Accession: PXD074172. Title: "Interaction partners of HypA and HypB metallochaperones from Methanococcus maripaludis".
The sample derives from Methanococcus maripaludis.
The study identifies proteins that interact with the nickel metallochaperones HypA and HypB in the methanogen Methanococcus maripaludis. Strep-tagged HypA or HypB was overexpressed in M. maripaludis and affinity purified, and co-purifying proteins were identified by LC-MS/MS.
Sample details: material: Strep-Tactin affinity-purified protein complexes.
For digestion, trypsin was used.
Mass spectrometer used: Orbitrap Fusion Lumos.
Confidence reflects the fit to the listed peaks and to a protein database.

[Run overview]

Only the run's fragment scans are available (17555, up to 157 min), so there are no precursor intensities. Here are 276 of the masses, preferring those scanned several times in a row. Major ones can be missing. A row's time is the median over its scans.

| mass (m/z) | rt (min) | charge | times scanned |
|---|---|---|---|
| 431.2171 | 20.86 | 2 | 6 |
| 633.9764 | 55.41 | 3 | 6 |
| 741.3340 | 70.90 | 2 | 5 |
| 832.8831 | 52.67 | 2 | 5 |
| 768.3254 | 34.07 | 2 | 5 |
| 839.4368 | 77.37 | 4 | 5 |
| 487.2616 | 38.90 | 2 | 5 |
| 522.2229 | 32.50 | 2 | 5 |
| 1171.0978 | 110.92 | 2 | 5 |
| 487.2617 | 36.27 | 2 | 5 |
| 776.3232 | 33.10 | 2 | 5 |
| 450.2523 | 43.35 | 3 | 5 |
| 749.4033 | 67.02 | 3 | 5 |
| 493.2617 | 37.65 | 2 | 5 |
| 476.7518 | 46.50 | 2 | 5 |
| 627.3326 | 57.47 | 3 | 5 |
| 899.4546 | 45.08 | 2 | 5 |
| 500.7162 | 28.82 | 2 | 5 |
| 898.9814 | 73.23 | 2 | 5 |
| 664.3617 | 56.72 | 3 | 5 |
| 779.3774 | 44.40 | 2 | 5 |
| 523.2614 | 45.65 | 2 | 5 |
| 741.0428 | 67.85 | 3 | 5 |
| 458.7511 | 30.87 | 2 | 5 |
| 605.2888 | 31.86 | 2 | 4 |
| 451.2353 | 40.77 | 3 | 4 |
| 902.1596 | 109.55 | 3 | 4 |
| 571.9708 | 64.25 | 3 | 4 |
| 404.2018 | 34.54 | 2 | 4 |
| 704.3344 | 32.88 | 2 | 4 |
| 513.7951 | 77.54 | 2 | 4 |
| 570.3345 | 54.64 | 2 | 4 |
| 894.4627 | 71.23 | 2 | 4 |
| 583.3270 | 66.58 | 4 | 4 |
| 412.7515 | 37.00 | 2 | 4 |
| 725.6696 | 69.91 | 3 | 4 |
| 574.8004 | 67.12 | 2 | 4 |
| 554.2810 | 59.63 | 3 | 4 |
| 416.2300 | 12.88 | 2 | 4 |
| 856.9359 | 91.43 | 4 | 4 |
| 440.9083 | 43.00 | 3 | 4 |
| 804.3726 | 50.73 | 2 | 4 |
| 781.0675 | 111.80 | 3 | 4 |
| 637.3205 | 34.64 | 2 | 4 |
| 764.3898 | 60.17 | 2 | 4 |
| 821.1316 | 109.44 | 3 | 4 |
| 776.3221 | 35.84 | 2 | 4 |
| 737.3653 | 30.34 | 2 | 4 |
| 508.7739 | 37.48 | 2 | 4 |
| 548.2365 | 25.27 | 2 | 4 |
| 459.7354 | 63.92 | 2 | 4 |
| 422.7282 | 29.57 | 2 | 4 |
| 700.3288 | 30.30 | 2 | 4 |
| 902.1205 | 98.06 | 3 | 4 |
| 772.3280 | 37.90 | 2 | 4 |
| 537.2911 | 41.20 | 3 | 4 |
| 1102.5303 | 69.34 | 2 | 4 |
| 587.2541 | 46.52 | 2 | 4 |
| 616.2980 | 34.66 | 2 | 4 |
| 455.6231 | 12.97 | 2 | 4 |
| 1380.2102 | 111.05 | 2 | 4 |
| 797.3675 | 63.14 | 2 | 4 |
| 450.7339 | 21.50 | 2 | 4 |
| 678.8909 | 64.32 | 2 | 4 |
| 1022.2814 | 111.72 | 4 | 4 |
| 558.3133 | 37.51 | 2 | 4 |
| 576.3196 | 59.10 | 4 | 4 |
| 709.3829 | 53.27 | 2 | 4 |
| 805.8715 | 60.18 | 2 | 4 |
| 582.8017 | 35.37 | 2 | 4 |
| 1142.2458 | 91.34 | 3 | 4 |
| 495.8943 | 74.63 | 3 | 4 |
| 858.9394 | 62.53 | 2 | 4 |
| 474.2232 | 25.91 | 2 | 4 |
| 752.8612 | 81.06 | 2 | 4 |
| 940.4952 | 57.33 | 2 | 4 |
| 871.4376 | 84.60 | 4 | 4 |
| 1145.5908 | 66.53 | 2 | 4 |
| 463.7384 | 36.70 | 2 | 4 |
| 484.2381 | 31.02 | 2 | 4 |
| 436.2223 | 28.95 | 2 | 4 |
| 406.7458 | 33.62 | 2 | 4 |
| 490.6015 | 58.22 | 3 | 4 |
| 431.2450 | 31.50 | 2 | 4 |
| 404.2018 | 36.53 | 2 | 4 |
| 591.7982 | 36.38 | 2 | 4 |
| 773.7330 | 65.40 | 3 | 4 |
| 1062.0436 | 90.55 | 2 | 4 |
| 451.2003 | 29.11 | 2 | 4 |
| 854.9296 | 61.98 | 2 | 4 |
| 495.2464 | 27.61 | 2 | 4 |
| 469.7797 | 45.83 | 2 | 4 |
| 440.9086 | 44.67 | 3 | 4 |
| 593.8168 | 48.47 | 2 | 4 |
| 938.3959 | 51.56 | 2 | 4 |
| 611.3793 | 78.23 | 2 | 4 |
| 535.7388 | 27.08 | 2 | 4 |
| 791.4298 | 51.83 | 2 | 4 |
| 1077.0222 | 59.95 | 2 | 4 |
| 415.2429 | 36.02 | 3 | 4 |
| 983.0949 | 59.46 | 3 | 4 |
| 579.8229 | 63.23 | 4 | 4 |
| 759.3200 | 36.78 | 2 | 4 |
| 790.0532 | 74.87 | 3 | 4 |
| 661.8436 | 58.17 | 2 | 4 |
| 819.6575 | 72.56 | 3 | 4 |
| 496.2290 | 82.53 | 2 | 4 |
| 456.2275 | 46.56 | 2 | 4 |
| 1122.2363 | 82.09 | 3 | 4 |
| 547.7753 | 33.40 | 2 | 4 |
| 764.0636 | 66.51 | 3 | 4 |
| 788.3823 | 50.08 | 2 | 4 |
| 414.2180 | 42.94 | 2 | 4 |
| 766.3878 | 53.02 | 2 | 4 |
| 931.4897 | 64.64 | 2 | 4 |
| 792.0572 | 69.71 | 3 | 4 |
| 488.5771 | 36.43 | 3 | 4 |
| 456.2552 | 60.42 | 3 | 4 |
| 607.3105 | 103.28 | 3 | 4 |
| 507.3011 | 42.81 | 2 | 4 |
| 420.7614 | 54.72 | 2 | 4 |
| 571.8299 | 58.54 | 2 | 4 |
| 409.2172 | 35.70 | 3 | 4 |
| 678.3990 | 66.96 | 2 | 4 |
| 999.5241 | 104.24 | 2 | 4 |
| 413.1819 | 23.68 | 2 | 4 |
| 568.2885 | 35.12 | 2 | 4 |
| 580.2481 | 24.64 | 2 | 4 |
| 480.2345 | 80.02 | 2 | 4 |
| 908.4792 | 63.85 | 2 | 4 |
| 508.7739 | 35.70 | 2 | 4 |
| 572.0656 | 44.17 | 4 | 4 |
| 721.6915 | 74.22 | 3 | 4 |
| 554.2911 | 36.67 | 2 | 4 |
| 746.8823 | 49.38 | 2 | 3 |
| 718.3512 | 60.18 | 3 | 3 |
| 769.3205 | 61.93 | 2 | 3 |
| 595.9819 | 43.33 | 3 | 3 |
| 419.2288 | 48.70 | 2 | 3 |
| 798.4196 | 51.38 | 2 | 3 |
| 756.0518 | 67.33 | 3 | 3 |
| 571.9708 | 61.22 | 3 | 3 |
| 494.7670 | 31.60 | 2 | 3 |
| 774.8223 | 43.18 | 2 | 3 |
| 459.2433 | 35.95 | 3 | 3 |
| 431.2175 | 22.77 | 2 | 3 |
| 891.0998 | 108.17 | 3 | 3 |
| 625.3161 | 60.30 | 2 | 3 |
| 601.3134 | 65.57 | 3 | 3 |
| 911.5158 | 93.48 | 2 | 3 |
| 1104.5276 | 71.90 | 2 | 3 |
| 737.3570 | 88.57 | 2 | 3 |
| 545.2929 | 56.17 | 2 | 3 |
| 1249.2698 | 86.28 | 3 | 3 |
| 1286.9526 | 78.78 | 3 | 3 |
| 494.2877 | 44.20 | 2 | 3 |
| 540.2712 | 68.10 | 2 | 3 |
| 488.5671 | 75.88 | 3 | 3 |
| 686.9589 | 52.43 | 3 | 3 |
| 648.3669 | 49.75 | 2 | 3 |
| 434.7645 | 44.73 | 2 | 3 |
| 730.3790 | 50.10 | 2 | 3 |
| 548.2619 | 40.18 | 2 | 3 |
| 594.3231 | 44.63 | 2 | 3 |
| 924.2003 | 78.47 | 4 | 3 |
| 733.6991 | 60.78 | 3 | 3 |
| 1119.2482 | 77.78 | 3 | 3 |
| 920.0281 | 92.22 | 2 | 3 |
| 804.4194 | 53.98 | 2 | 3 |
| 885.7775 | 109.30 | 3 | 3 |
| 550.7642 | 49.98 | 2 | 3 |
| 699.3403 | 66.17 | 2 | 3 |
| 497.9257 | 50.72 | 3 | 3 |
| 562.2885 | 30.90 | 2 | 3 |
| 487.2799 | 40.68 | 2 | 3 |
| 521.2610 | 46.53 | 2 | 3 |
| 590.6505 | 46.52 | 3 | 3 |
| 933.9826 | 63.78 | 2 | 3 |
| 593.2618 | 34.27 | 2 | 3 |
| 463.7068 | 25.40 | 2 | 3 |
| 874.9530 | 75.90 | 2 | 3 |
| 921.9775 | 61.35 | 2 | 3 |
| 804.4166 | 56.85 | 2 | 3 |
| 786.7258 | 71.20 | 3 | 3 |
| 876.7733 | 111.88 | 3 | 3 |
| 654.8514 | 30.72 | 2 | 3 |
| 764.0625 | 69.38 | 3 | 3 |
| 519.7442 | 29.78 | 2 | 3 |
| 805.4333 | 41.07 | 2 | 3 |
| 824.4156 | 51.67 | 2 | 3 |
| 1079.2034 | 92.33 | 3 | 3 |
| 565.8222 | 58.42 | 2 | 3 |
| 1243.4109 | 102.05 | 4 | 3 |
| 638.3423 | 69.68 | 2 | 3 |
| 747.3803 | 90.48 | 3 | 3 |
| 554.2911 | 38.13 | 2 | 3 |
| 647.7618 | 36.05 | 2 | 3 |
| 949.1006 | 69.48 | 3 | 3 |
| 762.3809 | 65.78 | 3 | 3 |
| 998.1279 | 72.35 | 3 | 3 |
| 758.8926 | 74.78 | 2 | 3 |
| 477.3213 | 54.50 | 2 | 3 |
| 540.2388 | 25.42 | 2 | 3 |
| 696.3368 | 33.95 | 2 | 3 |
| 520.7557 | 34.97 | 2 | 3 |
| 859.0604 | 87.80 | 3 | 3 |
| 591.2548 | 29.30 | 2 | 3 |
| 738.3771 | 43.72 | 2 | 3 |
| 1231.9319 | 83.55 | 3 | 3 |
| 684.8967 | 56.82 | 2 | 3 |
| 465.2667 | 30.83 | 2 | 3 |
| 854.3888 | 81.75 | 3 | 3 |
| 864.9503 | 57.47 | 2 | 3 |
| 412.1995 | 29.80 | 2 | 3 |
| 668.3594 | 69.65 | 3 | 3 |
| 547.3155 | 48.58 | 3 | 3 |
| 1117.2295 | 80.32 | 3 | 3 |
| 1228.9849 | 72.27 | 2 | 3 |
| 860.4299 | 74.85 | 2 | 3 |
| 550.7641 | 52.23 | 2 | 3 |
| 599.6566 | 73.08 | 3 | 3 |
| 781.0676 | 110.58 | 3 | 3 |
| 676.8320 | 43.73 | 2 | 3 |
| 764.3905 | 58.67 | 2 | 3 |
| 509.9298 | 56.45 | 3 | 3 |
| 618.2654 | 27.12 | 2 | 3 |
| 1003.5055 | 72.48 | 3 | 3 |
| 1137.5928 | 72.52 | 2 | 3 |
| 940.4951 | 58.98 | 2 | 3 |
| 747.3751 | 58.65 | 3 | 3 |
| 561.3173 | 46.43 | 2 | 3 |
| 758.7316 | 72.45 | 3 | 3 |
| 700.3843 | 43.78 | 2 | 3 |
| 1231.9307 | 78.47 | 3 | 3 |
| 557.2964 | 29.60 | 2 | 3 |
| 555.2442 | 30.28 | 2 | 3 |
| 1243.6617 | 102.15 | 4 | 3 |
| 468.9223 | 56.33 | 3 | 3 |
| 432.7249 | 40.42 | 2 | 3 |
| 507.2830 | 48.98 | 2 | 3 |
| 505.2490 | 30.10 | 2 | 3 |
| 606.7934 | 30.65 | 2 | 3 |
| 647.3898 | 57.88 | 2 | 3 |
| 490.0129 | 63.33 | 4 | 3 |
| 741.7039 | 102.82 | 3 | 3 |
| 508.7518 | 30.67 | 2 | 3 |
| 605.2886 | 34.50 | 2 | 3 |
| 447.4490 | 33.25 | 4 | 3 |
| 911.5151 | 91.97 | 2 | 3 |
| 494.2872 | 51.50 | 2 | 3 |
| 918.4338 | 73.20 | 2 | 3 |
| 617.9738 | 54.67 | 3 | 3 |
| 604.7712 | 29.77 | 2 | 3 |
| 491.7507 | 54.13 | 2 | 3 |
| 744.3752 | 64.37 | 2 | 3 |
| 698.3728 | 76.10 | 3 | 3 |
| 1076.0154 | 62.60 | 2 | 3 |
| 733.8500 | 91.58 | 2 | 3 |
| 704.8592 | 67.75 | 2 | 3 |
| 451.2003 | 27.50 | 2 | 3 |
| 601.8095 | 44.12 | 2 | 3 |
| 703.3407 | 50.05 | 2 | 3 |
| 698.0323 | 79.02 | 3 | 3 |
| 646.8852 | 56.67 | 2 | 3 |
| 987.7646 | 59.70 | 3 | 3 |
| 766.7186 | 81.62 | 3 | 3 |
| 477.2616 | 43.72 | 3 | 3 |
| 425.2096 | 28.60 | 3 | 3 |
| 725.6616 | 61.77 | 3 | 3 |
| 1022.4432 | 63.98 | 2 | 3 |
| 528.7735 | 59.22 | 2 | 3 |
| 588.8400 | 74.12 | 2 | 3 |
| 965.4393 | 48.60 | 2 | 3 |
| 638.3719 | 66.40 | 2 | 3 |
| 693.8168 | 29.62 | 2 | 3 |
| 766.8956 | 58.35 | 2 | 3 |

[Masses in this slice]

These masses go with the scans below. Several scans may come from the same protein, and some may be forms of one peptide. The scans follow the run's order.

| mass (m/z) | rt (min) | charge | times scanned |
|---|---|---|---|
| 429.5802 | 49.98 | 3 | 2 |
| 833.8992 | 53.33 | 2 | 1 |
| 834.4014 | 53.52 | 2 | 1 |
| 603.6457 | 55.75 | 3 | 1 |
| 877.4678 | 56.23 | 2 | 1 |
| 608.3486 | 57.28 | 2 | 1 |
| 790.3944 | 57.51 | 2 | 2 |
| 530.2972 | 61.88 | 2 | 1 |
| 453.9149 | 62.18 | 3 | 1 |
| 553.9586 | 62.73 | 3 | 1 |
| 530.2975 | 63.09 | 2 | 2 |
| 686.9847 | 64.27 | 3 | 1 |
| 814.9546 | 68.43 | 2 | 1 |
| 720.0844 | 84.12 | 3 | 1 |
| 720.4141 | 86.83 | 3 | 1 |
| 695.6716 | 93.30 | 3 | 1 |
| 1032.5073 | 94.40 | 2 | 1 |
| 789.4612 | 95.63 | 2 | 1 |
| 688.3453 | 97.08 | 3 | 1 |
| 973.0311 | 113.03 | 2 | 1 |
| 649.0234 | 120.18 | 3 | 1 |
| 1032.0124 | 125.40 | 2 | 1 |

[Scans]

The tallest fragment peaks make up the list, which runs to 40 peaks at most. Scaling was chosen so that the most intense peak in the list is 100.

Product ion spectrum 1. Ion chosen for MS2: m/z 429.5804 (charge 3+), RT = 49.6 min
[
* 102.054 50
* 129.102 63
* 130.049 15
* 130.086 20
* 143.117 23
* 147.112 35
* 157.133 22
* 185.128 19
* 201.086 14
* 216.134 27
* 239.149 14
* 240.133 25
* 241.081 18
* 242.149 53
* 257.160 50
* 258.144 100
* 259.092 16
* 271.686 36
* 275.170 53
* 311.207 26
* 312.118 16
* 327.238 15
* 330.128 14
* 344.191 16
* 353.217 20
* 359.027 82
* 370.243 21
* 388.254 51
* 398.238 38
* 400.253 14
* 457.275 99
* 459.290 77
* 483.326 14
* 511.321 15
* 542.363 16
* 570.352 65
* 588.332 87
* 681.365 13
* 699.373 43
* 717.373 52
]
Ions assigned:
ion	m/z
E immonium	102.054
y1-H2O	129.102
y1-NH3	130.086
y1	147.112
LA-CO internal	157.133
LA internal	185.128
EA internal	201.086
b2	216.134
EE-H2O internal	241.081
LQ internal	242.149
y2-H2O	257.160
y2-NH3	258.144
EE internal	259.092
y2	275.170
b3-H2O	311.207
EEA-H2O internal	312.118
EEA internal	330.128
y3-H2O	370.243
y3	388.254
b4	400.253
b5	457.275
y4	459.290
y5	588.332
y6	717.373
Likeliest peptide: SKLAGLEEALQK (99%)

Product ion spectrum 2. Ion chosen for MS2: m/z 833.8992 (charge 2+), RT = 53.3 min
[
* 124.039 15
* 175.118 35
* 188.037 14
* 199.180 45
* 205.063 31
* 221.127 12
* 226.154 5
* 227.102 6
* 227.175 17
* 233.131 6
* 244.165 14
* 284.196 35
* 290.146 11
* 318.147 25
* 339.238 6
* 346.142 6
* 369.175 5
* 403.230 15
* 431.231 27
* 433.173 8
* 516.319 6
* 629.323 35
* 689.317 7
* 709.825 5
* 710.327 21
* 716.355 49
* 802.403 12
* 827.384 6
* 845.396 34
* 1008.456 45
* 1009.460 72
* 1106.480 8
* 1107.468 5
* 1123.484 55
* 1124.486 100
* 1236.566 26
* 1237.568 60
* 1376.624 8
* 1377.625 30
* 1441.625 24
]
Ions assigned:
ion	m/z
y1	175.118
a2	199.180
GM(ox) internal	205.063
PE internal	227.102
b2	227.175
b3	284.196
y2	290.146
LGM(ox) internal	318.147
y3	403.230
b4	431.231
GM(ox)ID internal	433.173
y5	629.323
y6	716.355
y7-H2O	827.384
y7	845.396
y8	1008.456
y9	1123.484
y10	1236.566
y12-CH4SO	1376.624
Likeliest peptide: LLGM(ox)IDYESPEIDR (99%)
Protein: HEAT repeat protein (MMP1033, Q6LYF8)

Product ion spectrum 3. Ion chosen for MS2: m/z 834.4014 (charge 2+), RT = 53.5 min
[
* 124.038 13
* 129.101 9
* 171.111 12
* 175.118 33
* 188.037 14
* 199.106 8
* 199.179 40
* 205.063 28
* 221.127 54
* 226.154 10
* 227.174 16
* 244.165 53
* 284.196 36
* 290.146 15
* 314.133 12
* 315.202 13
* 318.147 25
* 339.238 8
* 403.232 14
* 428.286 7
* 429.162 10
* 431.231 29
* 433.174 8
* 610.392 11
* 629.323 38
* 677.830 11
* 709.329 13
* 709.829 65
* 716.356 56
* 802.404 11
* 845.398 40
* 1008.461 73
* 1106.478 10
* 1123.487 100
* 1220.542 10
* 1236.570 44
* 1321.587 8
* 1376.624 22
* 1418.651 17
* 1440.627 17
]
Ions assigned:
ion	m/z
LG internal	171.111
y1	175.118
a2	199.179
GM(ox) internal	205.063
b2	227.174
b3	284.196
y2	290.146
ESP internal	314.133
LGM(ox) internal	318.147
y3	403.232
b4	431.231
GM(ox)ID internal	433.174
y5	629.323
y6	716.356
y7	845.398
y8	1008.461
y9	1123.487
y10	1236.570
y12-CH4SO	1376.624
y12	1440.627
Likeliest peptide: LLGM(ox)IDYESPEIDR with an M+1 precursor (99%)
Protein: HEAT repeat protein (MMP1033, Q6LYF8)

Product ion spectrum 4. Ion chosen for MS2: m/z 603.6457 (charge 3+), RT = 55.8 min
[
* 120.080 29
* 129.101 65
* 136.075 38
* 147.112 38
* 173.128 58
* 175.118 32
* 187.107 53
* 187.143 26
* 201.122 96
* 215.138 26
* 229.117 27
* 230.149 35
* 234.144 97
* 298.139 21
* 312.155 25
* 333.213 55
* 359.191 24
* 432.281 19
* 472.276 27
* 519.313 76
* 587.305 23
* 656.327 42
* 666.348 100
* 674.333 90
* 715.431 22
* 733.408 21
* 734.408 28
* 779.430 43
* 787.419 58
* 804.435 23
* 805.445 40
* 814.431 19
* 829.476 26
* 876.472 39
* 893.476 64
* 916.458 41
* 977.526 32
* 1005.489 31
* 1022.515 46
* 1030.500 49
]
Ions assigned:
ion	m/z
y1-H2O	129.101
y1	147.112
SI-CO internal	173.128
SV internal	187.107
SI internal	201.122
ID internal	229.117
b2	230.149
y2	234.144
y3	333.213
b3	359.191
y4	432.281
b4	472.276
y5	519.313
b5	587.305
b6-H2O	656.327
y6	666.348
b6	674.333
y7-CH4SO	715.431
y7	779.430
b7	787.419
y8-CH4SO	829.476
y8	893.476
b8	916.458
y9-NH3	1005.489
y9	1022.515
b9	1030.500
Likeliest peptide: TKEIDSIENLM(ox)SVVSK (99%)
Protein: HEAT repeat protein (MMP1033, Q6LYF8)

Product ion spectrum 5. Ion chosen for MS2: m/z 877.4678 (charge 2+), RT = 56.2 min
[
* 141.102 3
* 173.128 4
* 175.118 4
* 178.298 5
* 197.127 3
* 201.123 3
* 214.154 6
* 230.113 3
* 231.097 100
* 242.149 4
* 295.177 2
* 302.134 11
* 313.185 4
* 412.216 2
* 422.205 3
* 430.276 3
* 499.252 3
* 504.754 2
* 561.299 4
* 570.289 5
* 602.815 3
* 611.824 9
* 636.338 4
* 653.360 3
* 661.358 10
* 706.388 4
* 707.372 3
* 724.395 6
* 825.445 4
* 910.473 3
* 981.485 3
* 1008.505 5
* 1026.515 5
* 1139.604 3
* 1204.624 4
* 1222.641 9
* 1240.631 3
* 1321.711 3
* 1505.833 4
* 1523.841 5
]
Ions assigned:
ion	m/z
SI-CO internal	173.128
PV internal	197.127
SI internal	201.123
a2	214.154
ATG internal	230.113
y2	231.097
b2	242.149
b3-H2O	295.177
y3	302.134
b3	313.185
b7-NH3	636.338
b7	653.360
b8-H2O	706.388
b8-NH3	707.372
b8	724.395
b9	825.445
b12-H2O	1008.505
b12	1026.515
b13	1139.604
b14-H2O	1222.641
b15-H2O	1321.711
b17-H2O	1505.833
b17	1523.841
Likeliest peptide: QIASGPVATGGSITVLAPD (99%)

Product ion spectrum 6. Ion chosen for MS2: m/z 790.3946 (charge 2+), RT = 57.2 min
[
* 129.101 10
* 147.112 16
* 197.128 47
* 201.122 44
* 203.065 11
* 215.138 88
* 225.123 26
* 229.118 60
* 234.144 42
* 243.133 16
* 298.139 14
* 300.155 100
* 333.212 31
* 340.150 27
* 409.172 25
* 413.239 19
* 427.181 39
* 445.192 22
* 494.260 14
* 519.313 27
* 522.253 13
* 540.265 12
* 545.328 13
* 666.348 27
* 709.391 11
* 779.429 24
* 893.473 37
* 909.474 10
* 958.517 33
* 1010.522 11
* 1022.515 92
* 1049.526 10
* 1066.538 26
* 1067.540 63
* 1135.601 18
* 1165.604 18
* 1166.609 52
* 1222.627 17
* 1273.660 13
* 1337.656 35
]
Relative to scan 4, this peptide measures about 229.14 Da lighter. Recurring here: scan 4's y1, y2, y3, y5, y6, y7, y8 and y9. Shifted by that mass: scan 4's b4 to 243.133 (b2 here), b6 to 445.192 (b4 here).
Ions assigned:
ion	m/z
y1-H2O	129.101
y1	147.112
SI internal	201.122
DS internal	203.065
a2	215.138
b2-H2O	225.123
ID internal	229.118
y2	234.144
b2	243.133
y3	333.212
b3-H2O	340.150
b4-H2O	427.181
b4	445.192
y5	519.313
b5-H2O	540.265
y6	666.348
y7	779.429
y8	893.473
y9-CH4SO	958.517
y9	1022.515
y10	1135.601
y11	1222.627
y12-CH4SO	1273.660
y12	1337.656
Likeliest peptide: EIDSIENLM(ox)SVVSK (99%)
Protein: HEAT repeat protein (MMP1033, Q6LYF8)

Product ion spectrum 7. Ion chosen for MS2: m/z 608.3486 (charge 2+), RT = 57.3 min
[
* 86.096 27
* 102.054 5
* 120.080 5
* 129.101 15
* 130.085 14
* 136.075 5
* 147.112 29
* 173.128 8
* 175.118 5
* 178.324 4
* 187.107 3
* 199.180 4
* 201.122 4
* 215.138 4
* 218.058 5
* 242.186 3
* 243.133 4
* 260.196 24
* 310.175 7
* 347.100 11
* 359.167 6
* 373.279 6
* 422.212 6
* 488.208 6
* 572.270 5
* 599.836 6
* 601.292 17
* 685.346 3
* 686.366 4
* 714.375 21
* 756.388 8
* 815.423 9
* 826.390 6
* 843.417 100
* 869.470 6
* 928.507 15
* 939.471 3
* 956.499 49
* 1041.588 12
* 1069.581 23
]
Ions assigned:
ion	m/z
L/I immonium	86.096
E immonium	102.054
y1-H2O	129.101
y1-NH3	130.085
y1	147.112
EL-CO internal	215.138
y2-H2O	242.186
EL internal	243.133
y2	260.196
b3	359.167
y3	373.279
b7^2	422.212
b4	488.208
precursor-NH3^2	599.836
b5	601.292
b6	714.375
a7	815.423
b7-NH3	826.390
b7	843.417
a8	928.507
b8-NH3	939.471
b8	956.499
y9-H2O	1041.588
b9	1069.581
Likeliest peptide: RSDELLEIIK (99%)
Protein: HEAT repeat protein (MMP1033, Q6LYF8)
Apparently also in the isolation window: C(cam)GEIAIFDYK (2+), giving b2 218.058, y2 310.175, b3 347.100, y4 572.270, y6 756.388, y7 869.470

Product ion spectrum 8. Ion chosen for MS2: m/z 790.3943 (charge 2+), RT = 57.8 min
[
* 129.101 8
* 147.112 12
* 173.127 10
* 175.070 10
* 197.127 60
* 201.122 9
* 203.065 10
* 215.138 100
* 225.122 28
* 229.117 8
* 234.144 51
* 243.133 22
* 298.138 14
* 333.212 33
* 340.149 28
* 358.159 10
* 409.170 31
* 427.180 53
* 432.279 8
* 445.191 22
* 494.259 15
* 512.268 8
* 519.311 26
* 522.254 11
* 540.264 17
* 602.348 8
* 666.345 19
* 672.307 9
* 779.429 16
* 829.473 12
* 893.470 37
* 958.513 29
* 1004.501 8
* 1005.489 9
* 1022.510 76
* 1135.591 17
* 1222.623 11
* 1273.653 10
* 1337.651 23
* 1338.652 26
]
The same precursor as scan 6. The peaks in common include scan 6's y5, y6, y7, y8, y9, y10, y11 and y12.
Ions assigned:
ion	m/z
y1-H2O	129.101
y1	147.112
SI-CO internal	173.127
DS-CO internal	175.070
SI internal	201.122
DS internal	203.065
a2	215.138
b2-H2O	225.122
ID internal	229.117
y2	234.144
b2	243.133
y3	333.212
b3-H2O	340.149
b3	358.159
b4-H2O	427.180
y4	432.279
b4	445.191
y5	519.311
b5-H2O	540.264
y6-CH4SO	602.348
y6	666.345
y7	779.429
y8-CH4SO	829.473
y8	893.470
y9-CH4SO	958.513
y9-H2O	1004.501
y9-NH3	1005.489
y9	1022.510
y10	1135.591
y11	1222.623
y12-CH4SO	1273.653
y12	1337.651
y12+i	1338.652
Likeliest peptide: EIDSIENLM(ox)SVVSK (99%)
Protein: HEAT repeat protein (MMP1033, Q6LYF8)

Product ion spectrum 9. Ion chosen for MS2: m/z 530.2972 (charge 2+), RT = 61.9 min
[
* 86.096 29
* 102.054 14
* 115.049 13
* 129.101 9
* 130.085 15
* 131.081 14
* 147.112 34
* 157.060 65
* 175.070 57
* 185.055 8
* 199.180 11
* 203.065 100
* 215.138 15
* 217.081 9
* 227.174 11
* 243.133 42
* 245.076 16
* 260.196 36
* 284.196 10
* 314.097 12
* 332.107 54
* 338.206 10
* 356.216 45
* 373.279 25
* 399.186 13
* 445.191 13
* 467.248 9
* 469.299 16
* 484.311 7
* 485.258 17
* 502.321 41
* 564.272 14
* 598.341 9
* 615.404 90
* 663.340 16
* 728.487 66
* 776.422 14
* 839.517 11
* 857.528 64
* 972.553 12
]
Against scan 7, the neutral mass is about 156.10 Da lighter. Recurring here: that scan's y1, y2 and y3. Shifted by that mass: scan 7's b3 to 203.065 (b2 here), b4 to 332.107 (b3 here), b5 to 445.191 (b4 here).
Ions assigned:
ion	m/z
L/I immonium	86.096
E immonium	102.054
y1-H2O	129.101
y1-NH3	130.085
y1	147.112
a2	175.070
b2-H2O	185.055
LL-CO internal	199.180
b2	203.065
EL-CO internal	215.138
DE-CO internal	217.081
LL internal	227.174
EL internal	243.133
DE internal	245.076
y2	260.196
b3-H2O	314.097
b3	332.107
ELL-H2O internal	338.206
ELL internal	356.216
y3	373.279
b4	445.191
LLEI internal	469.299
y4-H2O	484.311
ELLE internal	485.258
y4	502.321
y5	615.404
y6	728.487
y7-H2O	839.517
y7	857.528
y8	972.553
Likeliest peptide: SDELLEIIK (99%)
Protein: HEAT repeat protein (MMP1033, Q6LYF8)

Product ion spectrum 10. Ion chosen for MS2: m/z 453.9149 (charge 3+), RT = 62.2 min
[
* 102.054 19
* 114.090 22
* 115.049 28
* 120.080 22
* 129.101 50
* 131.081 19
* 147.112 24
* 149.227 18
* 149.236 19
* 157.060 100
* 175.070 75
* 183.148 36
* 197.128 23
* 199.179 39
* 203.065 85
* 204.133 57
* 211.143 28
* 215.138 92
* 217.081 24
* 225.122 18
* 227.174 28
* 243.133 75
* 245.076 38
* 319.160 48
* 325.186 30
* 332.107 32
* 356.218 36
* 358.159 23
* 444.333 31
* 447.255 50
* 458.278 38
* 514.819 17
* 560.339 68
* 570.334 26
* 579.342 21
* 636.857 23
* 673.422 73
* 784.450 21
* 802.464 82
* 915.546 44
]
Relative to scan 9, the neutral mass is about 300.14 Da heavier. Shared peaks include scan 9's b2, b3 and y1. Shifted by that mass: that scan's y2 to 560.339 (y5 here), y3 to 673.422 (y6 here), y4 to 802.464 (y7 here), y5 to 915.546 (y8 here).
Ions assigned:
ion	m/z
E immonium	102.054
y1-H2O	129.101
y1	147.112
a2	175.070
LL-CO internal	199.179
b2	203.065
y2	204.133
EL-CO internal	215.138
DE-CO internal	217.081
EL-H2O internal	225.122
LL internal	227.174
EL internal	243.133
DE internal	245.076
y3	319.160
b3	332.107
ELL internal	356.218
DEL internal	358.159
y4	447.255
y8^2	458.278
y9^2	514.819
y5	560.339
y10-H2O^2	570.334
y10^2	579.342
y11^2	636.857
y6	673.422
y7-H2O	784.450
y7	802.464
y8	915.546
Likeliest peptide: SDELLEIIKDGK (99%)
Protein: HEAT repeat protein (MMP1033, Q6LYF8)

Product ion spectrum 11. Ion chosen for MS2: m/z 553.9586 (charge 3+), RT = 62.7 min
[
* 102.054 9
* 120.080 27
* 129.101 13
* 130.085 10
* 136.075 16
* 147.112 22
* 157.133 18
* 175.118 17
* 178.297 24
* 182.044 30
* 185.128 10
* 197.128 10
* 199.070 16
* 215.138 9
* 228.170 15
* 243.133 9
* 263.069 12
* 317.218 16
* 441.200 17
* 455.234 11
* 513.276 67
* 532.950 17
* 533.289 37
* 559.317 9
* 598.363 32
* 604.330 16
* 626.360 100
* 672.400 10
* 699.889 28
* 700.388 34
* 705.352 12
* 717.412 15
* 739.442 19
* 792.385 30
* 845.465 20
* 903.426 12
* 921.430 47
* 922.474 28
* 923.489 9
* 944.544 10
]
Ions assigned:
ion	m/z
E immonium	102.054
y1-H2O	129.101
y1-NH3	130.085
y1	147.112
y2-H2O	228.170
b4	513.276
a5	598.363
b5	626.360
y6	705.352
b6	739.442
y7	792.385
y8	921.430
Likeliest peptide: RIENLLESGDWTVK (90%)
Protein: HEAT repeat protein (MMP1033, Q6LYF8)

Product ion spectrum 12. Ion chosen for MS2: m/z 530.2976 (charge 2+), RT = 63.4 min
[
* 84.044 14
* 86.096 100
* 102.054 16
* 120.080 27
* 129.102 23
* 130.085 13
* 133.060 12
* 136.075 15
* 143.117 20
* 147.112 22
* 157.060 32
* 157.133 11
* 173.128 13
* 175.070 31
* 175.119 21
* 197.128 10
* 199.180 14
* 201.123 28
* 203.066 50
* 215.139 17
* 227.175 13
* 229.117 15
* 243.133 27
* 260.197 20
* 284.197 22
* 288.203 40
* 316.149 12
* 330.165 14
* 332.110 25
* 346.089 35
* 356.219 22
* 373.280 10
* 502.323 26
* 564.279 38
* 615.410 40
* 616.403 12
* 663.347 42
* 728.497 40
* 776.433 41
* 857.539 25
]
Same precursor as scan 9, but 2 min later. Shared peaks include scan 9's b3, y1, y2, y3, y4, y5, y6 and y7.
Ions assigned:
ion	m/z
E-H2O immonium	84.044
L/I immonium	86.096
E immonium	102.054
y1-H2O	129.102
y1-NH3	130.085
y1	147.112
a2	175.070
b2	203.066
y2	260.197
b3	332.110
ELL internal	356.219
y3	373.280
y4	502.323
y5	615.410
y6	728.497
y7	857.539
Likeliest peptide: SDELLEIIK (99%)
Protein: HEAT repeat protein (MMP1033, Q6LYF8)

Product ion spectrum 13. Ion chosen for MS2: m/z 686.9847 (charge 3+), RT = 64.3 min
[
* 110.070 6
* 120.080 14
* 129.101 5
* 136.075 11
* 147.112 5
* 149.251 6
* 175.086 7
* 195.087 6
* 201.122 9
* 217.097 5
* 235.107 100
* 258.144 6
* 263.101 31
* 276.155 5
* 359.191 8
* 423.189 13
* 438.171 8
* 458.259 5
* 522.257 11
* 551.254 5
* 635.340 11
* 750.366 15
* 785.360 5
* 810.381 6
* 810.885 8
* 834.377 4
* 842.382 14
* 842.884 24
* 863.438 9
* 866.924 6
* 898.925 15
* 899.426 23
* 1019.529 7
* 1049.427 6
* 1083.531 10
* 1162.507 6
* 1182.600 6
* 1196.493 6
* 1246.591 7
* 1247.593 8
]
Ions assigned:
ion	m/z
H immonium	110.070
F immonium	120.080
y1-H2O	129.101
Y immonium	136.075
y1	147.112
GH internal	195.087
a2	235.107
y2-H2O	258.144
b2	263.101
y2	276.155
y3-CH4SO	359.191
y3	423.189
NEGH internal	438.171
y4-CH4SO	458.259
y4	522.257
y5	635.340
y6	750.366
y13^2	785.360
y14-CH4SO^2	810.381
y14-CH4SO^2+i	810.885
y14^2	842.382
y14^2+i	842.884
y15-CH4SO^2	866.924
y15^2	898.925
y15^2+i	899.426
y9-CH4SO	1019.529
y9	1083.531
y10-CH4SO	1182.600
b10	1196.493
y10	1246.591
y10+i	1247.593
Likeliest peptide: DFINEGHYGYLDIVM(ox)EK (99%)
Protein: HEAT repeat protein (MMP1033, Q6LYF8)

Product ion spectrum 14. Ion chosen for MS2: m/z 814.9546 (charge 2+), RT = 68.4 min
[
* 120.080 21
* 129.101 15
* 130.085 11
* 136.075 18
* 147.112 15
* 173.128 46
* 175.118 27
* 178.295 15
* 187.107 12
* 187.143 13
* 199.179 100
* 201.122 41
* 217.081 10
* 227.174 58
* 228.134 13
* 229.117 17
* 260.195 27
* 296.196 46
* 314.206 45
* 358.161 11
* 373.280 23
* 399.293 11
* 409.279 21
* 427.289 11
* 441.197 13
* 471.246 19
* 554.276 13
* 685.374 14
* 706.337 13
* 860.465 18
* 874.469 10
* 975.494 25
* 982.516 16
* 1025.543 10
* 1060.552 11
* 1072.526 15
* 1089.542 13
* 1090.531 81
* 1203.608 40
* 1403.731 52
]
Ions assigned:
ion	m/z
y1-H2O	129.101
y1-NH3	130.085
y1	147.112
IS-CO internal	173.128
SV internal	187.107
a2	199.179
IS internal	201.122
ES internal	217.081
b2	227.174
LN internal	228.134
y2	260.195
b3-H2O	296.196
b3	314.206
y3	373.280
a4	399.293
b4-H2O	409.279
b4	427.289
y8	860.465
y9	975.494
y10	1089.542
Likeliest peptide: IISLLNDGDESVILK (99%)
Protein: HEAT repeat protein (MMP1033, Q6LYF8)

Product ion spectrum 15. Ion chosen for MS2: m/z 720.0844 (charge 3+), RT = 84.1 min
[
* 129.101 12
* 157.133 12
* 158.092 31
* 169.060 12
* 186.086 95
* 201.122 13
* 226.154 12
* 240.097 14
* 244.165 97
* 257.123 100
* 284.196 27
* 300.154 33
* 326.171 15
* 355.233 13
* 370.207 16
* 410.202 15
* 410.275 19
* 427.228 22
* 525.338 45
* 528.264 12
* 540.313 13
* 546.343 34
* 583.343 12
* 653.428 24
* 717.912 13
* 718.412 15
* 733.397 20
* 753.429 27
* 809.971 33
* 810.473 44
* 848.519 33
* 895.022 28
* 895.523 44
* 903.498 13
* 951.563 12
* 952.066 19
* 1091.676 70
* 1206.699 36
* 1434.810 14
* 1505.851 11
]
Ions assigned:
ion	m/z
y1-H2O	129.101
a2	158.092
b2-NH3	169.060
b2	186.086
y2-H2O	226.154
b3-NH3	240.097
y2	244.165
b3	257.123
LGI internal	284.196
LAD internal	300.154
IDP internal	326.171
ALGI internal	355.233
b4	370.207
b5-NH3	410.202
y4-H2O	410.275
b5	427.228
y5	525.338
b6	540.313
y10^2	546.343
y6	653.428
y13^2	717.912
y13^2+i	718.412
y14^2	753.429
y15^2	809.971
y15^2+i	810.473
y17^2	895.022
y17^2+i	895.523
y18^2	951.563
y18^2+i	952.066
y10	1091.676
y11	1206.699
y13	1434.810
Likeliest peptide: NAALGILADIDPDLIKPAIPK (99%)
Protein: HEAT repeat protein (MMP1033, Q6LYF8)

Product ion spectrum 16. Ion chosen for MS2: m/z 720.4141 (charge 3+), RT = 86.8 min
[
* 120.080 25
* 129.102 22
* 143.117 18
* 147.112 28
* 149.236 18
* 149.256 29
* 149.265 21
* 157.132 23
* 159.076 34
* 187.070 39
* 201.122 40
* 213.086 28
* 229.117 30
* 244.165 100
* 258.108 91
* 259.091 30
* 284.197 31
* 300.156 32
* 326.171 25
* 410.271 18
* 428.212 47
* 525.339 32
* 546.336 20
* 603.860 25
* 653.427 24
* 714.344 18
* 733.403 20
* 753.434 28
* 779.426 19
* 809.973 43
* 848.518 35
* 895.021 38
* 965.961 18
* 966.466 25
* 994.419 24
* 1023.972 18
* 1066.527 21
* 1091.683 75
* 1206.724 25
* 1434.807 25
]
Against scan 15, this peptide measures about 0.99 Da heavier. Recurring here: scan 15's y6, y10, y10^2, y11, y13, y14^2, y15^2 and y17^2. Moved by the same mass: scan 15's b2 to 187.070, b3 to 258.108, b5 to 428.212.
Ions assigned:
ion	m/z
y1-H2O	129.102
y1	147.112
a2	159.076
b2	187.070
DI-CO internal	201.122
DP internal	213.086
DI internal	229.117
y2	244.165
b3	258.108
LGI internal	284.197
LAD internal	300.156
IDP internal	326.171
b5	428.212
y5	525.339
y10^2	546.336
y11^2	603.860
y6	653.427
y14^2	753.434
y15^2	809.973
y17^2	895.021
y10	1091.683
y11	1206.724
y13	1434.807
Likeliest peptide: N(deam)AALGILADIDPDLIKPAIPK (98%)
Protein: HEAT repeat protein (MMP1033, Q6LYF8)

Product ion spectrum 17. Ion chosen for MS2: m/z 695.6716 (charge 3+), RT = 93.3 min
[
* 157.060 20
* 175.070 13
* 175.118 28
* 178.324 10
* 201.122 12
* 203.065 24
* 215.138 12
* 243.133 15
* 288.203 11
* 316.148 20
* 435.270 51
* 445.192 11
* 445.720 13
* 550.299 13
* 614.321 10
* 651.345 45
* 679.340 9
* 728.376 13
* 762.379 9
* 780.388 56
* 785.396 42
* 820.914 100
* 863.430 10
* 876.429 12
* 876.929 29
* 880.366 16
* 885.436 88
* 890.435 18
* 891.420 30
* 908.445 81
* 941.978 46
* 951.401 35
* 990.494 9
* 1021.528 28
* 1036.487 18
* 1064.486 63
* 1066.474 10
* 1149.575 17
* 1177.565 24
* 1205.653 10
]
Ions assigned:
ion	m/z
a2	175.070
y1	175.118
b2	203.065
LE-CO internal	215.138
LE internal	243.133
y2	288.203
b3	316.148
y3	435.270
b4	445.192
y7-H2O^2	445.720
y4	550.299
y5	651.345
y12^2	728.376
y6-H2O	762.379
y6	780.388
y13^2	785.396
y14^2	820.914
y15-H2O^2	876.429
y15-NH3^2	876.929
b8	880.366
y15^2	885.436
y7-H2O	890.435
y7-NH3	891.420
y7	908.445
y16^2	941.978
b9	951.401
y17-H2O^2	990.494
y8	1021.528
a10	1036.487
b10	1064.486
a11	1149.575
b11	1177.565
y10	1205.653
Likeliest peptide: SDLEANVEALIQETDFLR with a sodium ion in place of a proton (+21.982 Da); the site is not settled (90%)

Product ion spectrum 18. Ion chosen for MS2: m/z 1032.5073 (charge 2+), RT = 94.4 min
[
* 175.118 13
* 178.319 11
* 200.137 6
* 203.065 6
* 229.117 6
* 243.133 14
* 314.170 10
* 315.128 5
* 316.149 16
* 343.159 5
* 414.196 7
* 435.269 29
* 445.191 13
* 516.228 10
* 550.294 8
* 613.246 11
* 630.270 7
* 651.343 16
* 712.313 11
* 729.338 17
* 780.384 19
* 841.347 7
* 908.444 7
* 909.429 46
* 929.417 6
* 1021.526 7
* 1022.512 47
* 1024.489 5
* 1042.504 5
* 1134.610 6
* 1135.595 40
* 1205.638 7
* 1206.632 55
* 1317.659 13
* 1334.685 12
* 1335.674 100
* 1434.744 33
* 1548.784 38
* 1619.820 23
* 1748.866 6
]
Against scan 17, the neutral mass is about 20.99 Da lighter. Recurring here: scan 17's b2, b3, b4, y1, y3, y4, y5 and y6.
Ions assigned:
ion	m/z
y1	175.118
b2	203.065
DL internal	229.117
LE internal	243.133
LEA internal	314.170
EAN internal	315.128
b3	316.149
NVE internal	343.159
EANV internal	414.196
y3	435.269
b4	445.191
b5	516.228
y4	550.294
b6-NH3	613.246
b6	630.270
y5	651.343
b7-NH3	712.313
b7	729.338
y6	780.384
b8-NH3	841.347
y7	909.429
b9	929.417
y8	1022.512
b10-H2O	1024.489
b10	1042.504
y9	1135.595
y10	1206.632
y11-H2O	1317.659
y11	1335.674
y12	1434.744
y13	1548.784
y14	1619.820
y15	1748.866
Likeliest peptide: SDLEANVEALIQ(deam)ETDFLR (99%)

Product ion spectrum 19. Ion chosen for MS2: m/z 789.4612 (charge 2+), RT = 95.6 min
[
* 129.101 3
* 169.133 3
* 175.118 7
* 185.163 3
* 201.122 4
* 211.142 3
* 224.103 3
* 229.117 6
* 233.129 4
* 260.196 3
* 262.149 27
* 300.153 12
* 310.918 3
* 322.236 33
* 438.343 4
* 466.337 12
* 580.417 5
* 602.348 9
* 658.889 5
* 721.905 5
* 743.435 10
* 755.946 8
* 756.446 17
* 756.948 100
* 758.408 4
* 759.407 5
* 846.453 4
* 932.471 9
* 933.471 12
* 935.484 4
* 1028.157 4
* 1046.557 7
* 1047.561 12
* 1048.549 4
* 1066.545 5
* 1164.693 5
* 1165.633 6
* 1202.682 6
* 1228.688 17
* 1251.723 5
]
Ions assigned: no assignments
Likeliest peptide: no confident match

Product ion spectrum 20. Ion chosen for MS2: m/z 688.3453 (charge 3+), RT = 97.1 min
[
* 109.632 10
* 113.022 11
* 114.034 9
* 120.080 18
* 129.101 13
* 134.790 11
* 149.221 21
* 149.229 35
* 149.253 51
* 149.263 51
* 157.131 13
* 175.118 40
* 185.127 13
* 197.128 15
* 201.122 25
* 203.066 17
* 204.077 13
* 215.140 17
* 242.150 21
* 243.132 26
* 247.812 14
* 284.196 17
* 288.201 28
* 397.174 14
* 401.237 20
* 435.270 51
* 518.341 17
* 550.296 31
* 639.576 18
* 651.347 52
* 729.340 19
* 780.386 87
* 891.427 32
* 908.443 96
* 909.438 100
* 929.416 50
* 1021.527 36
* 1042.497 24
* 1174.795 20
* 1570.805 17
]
Compared with scan 18, this peptide measures about 0.99 Da lighter. Shared peaks include that scan's b7, b9, b10, y1, y3, y4, y5 and y6. Moved by the same mass: that scan's y7 to 908.443, y8 to 1021.527.
Ions assigned:
ion	m/z
F immonium	120.080
AL-CO internal	157.131
y1	175.118
AL internal	185.127
b2	203.066
LE-CO internal	215.140
IQ internal	242.150
LE internal	243.132
y2	288.201
y3	435.270
y4	550.296
y5	651.347
b7	729.340
y6	780.386
y7	908.443
b9	929.416
y8	1021.527
b10	1042.497
Likeliest peptide: SDLEANVEALIQETDFLR (99%)

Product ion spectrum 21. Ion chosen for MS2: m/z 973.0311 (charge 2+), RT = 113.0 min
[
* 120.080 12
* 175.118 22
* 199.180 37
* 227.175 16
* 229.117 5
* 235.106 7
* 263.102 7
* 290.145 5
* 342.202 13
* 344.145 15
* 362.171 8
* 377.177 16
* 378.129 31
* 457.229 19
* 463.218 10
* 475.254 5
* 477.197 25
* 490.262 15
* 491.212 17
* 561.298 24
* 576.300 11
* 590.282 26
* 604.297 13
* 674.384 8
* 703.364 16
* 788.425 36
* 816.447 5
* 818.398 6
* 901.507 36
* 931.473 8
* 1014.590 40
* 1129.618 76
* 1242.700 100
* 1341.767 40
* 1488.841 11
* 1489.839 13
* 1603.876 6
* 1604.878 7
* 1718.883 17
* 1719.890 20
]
Ions assigned:
ion	m/z
F immonium	120.080
y1	175.118
a2	199.180
b2	227.175
ID internal	229.117
DF-CO internal	235.106
DF internal	263.102
y2	290.145
b3	342.202
IDD internal	344.145
DFV internal	362.171
y3	377.177
DDF internal	378.129
b4	457.229
DFVI internal	475.254
DDFV internal	477.197
y4	490.262
IDDF internal	491.212
y5	561.298
a5	576.300
b5	604.297
y6	674.384
b6	703.364
y7	788.425
b7	816.447
y8	901.507
b8	931.473
y9	1014.590
y10	1129.618
y11	1242.700
y12	1341.767
y13	1488.841
y13+i	1489.839
y14	1603.876
y14+i	1604.878
y15	1718.883
y15+i	1719.890
Likeliest peptide: IIDDFVIDLINIALSDR (99%)
Protein: HEAT repeat protein (MMP1033, Q6LYF8)

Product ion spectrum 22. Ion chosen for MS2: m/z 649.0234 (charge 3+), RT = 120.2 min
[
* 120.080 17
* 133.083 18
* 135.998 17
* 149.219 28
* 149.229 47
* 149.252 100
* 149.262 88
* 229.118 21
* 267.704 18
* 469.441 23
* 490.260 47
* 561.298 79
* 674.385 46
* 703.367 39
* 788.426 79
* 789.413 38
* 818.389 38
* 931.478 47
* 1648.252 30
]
The same neutral mass as scan 21, at another charge, but 7 min later. Recurring here: that scan's b6, b8, y4, y5, y6 and y7.
Ions assigned:
ion	m/z
F immonium	120.080
ID internal	229.118
y4	490.260
y5	561.298
y6	674.385
b6	703.367
y7	788.426
b8	931.478
Likeliest peptide: IIDDFVIDLINIALSDR (90%)
Protein: HEAT repeat protein (MMP1033, Q6LYF8)

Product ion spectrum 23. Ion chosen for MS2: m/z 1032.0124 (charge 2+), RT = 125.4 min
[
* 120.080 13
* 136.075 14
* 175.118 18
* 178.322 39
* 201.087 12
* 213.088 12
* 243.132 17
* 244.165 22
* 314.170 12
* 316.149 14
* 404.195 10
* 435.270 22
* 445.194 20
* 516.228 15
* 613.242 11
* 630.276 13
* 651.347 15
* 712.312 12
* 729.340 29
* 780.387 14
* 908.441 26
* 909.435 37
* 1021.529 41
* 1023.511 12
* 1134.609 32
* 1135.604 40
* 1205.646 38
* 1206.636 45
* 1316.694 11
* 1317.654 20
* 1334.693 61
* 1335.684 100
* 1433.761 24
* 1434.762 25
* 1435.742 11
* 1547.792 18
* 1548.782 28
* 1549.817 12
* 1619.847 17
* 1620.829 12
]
Same neutral mass as scan 20, at another charge, but 28 min later. Shared peaks include scan 20's b7, y1, y3, y5, y6, y7 and y8.
Ions assigned:
ion	m/z
F immonium	120.080
y1	175.118
EA internal	201.087
LE internal	243.132
LEA internal	314.170
b3	316.149
y3	435.270
b4	445.194
b5	516.228
b6-NH3	613.242
b6	630.276
y5	651.347
b7-NH3	712.312
b7	729.340
y6	780.387
y7	908.441
y8	1021.529
precursor-NH3^2	1023.511
y9	1134.609
y9+i	1135.604
y10	1205.646
y11-H2O	1316.694
y11-NH3	1317.654
y11	1334.693
y12	1433.761
y12+i	1434.762
y13	1547.792
y13+i	1548.782
Likeliest peptide: SDLEANVEALIQETDFLR (99%)

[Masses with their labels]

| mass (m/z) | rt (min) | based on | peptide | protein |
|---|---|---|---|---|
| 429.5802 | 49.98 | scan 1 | SKLAGLEEALQK | - |
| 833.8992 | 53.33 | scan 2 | LLGM(ox)IDYESPEIDR | HEAT repeat protein (Q6LYF8) |
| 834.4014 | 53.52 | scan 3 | LLGM(ox)IDYESPEIDR with an M+1 precursor | HEAT repeat protein (Q6LYF8) |
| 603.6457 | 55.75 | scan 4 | TKEIDSIENLM(ox)SVVSK | HEAT repeat protein (Q6LYF8) |
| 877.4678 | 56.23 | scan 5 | QIASGPVATGGSITVLAPD | - |
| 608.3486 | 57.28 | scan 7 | RSDELLEIIK | HEAT repeat protein (Q6LYF8) |
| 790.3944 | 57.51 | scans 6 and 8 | EIDSIENLM(ox)SVVSK | HEAT repeat protein (Q6LYF8) |
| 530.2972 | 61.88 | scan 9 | SDELLEIIK | HEAT repeat protein (Q6LYF8) |
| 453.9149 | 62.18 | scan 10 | SDELLEIIKDGK | HEAT repeat protein (Q6LYF8) |
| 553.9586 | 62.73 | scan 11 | RIENLLESGDWTVK | HEAT repeat protein (Q6LYF8) |
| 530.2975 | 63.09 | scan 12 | SDELLEIIK | HEAT repeat protein (Q6LYF8) |
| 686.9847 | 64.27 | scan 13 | DFINEGHYGYLDIVM(ox)EK | HEAT repeat protein (Q6LYF8) |
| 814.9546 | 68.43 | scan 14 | IISLLNDGDESVILK | HEAT repeat protein (Q6LYF8) |
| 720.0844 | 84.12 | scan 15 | NAALGILADIDPDLIKPAIPK | HEAT repeat protein (Q6LYF8) |
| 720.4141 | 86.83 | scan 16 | N(deam)AALGILADIDPDLIKPAIPK | HEAT repeat protein (Q6LYF8) |
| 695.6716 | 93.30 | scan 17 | SDLEANVEALIQETDFLR + a sodium ion in place of a proton (+21.982 Da) (site open) | - |
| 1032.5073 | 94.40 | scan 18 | SDLEANVEALIQ(deam)ETDFLR | - |
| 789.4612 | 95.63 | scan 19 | unknown | - |
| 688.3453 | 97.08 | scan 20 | SDLEANVEALIQETDFLR | - |
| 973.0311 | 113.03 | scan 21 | IIDDFVIDLINIALSDR | HEAT repeat protein (Q6LYF8) |
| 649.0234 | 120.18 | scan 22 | IIDDFVIDLINIALSDR | HEAT repeat protein (Q6LYF8) |
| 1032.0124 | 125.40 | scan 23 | SDLEANVEALIQETDFLR | - |

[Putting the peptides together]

- Scans 2, 3, 4, 6, 7, 8, 9, 10, 11, 12, 13, 14, 15, 16, 21 and 22: 11 peptides of HEAT repeat protein (MMP1033, Q6LYF8). These scans cover residues 672-688, 699-712, 722-734, 748-763, 840-853, 862-878 and 888-923 of its 976 residues.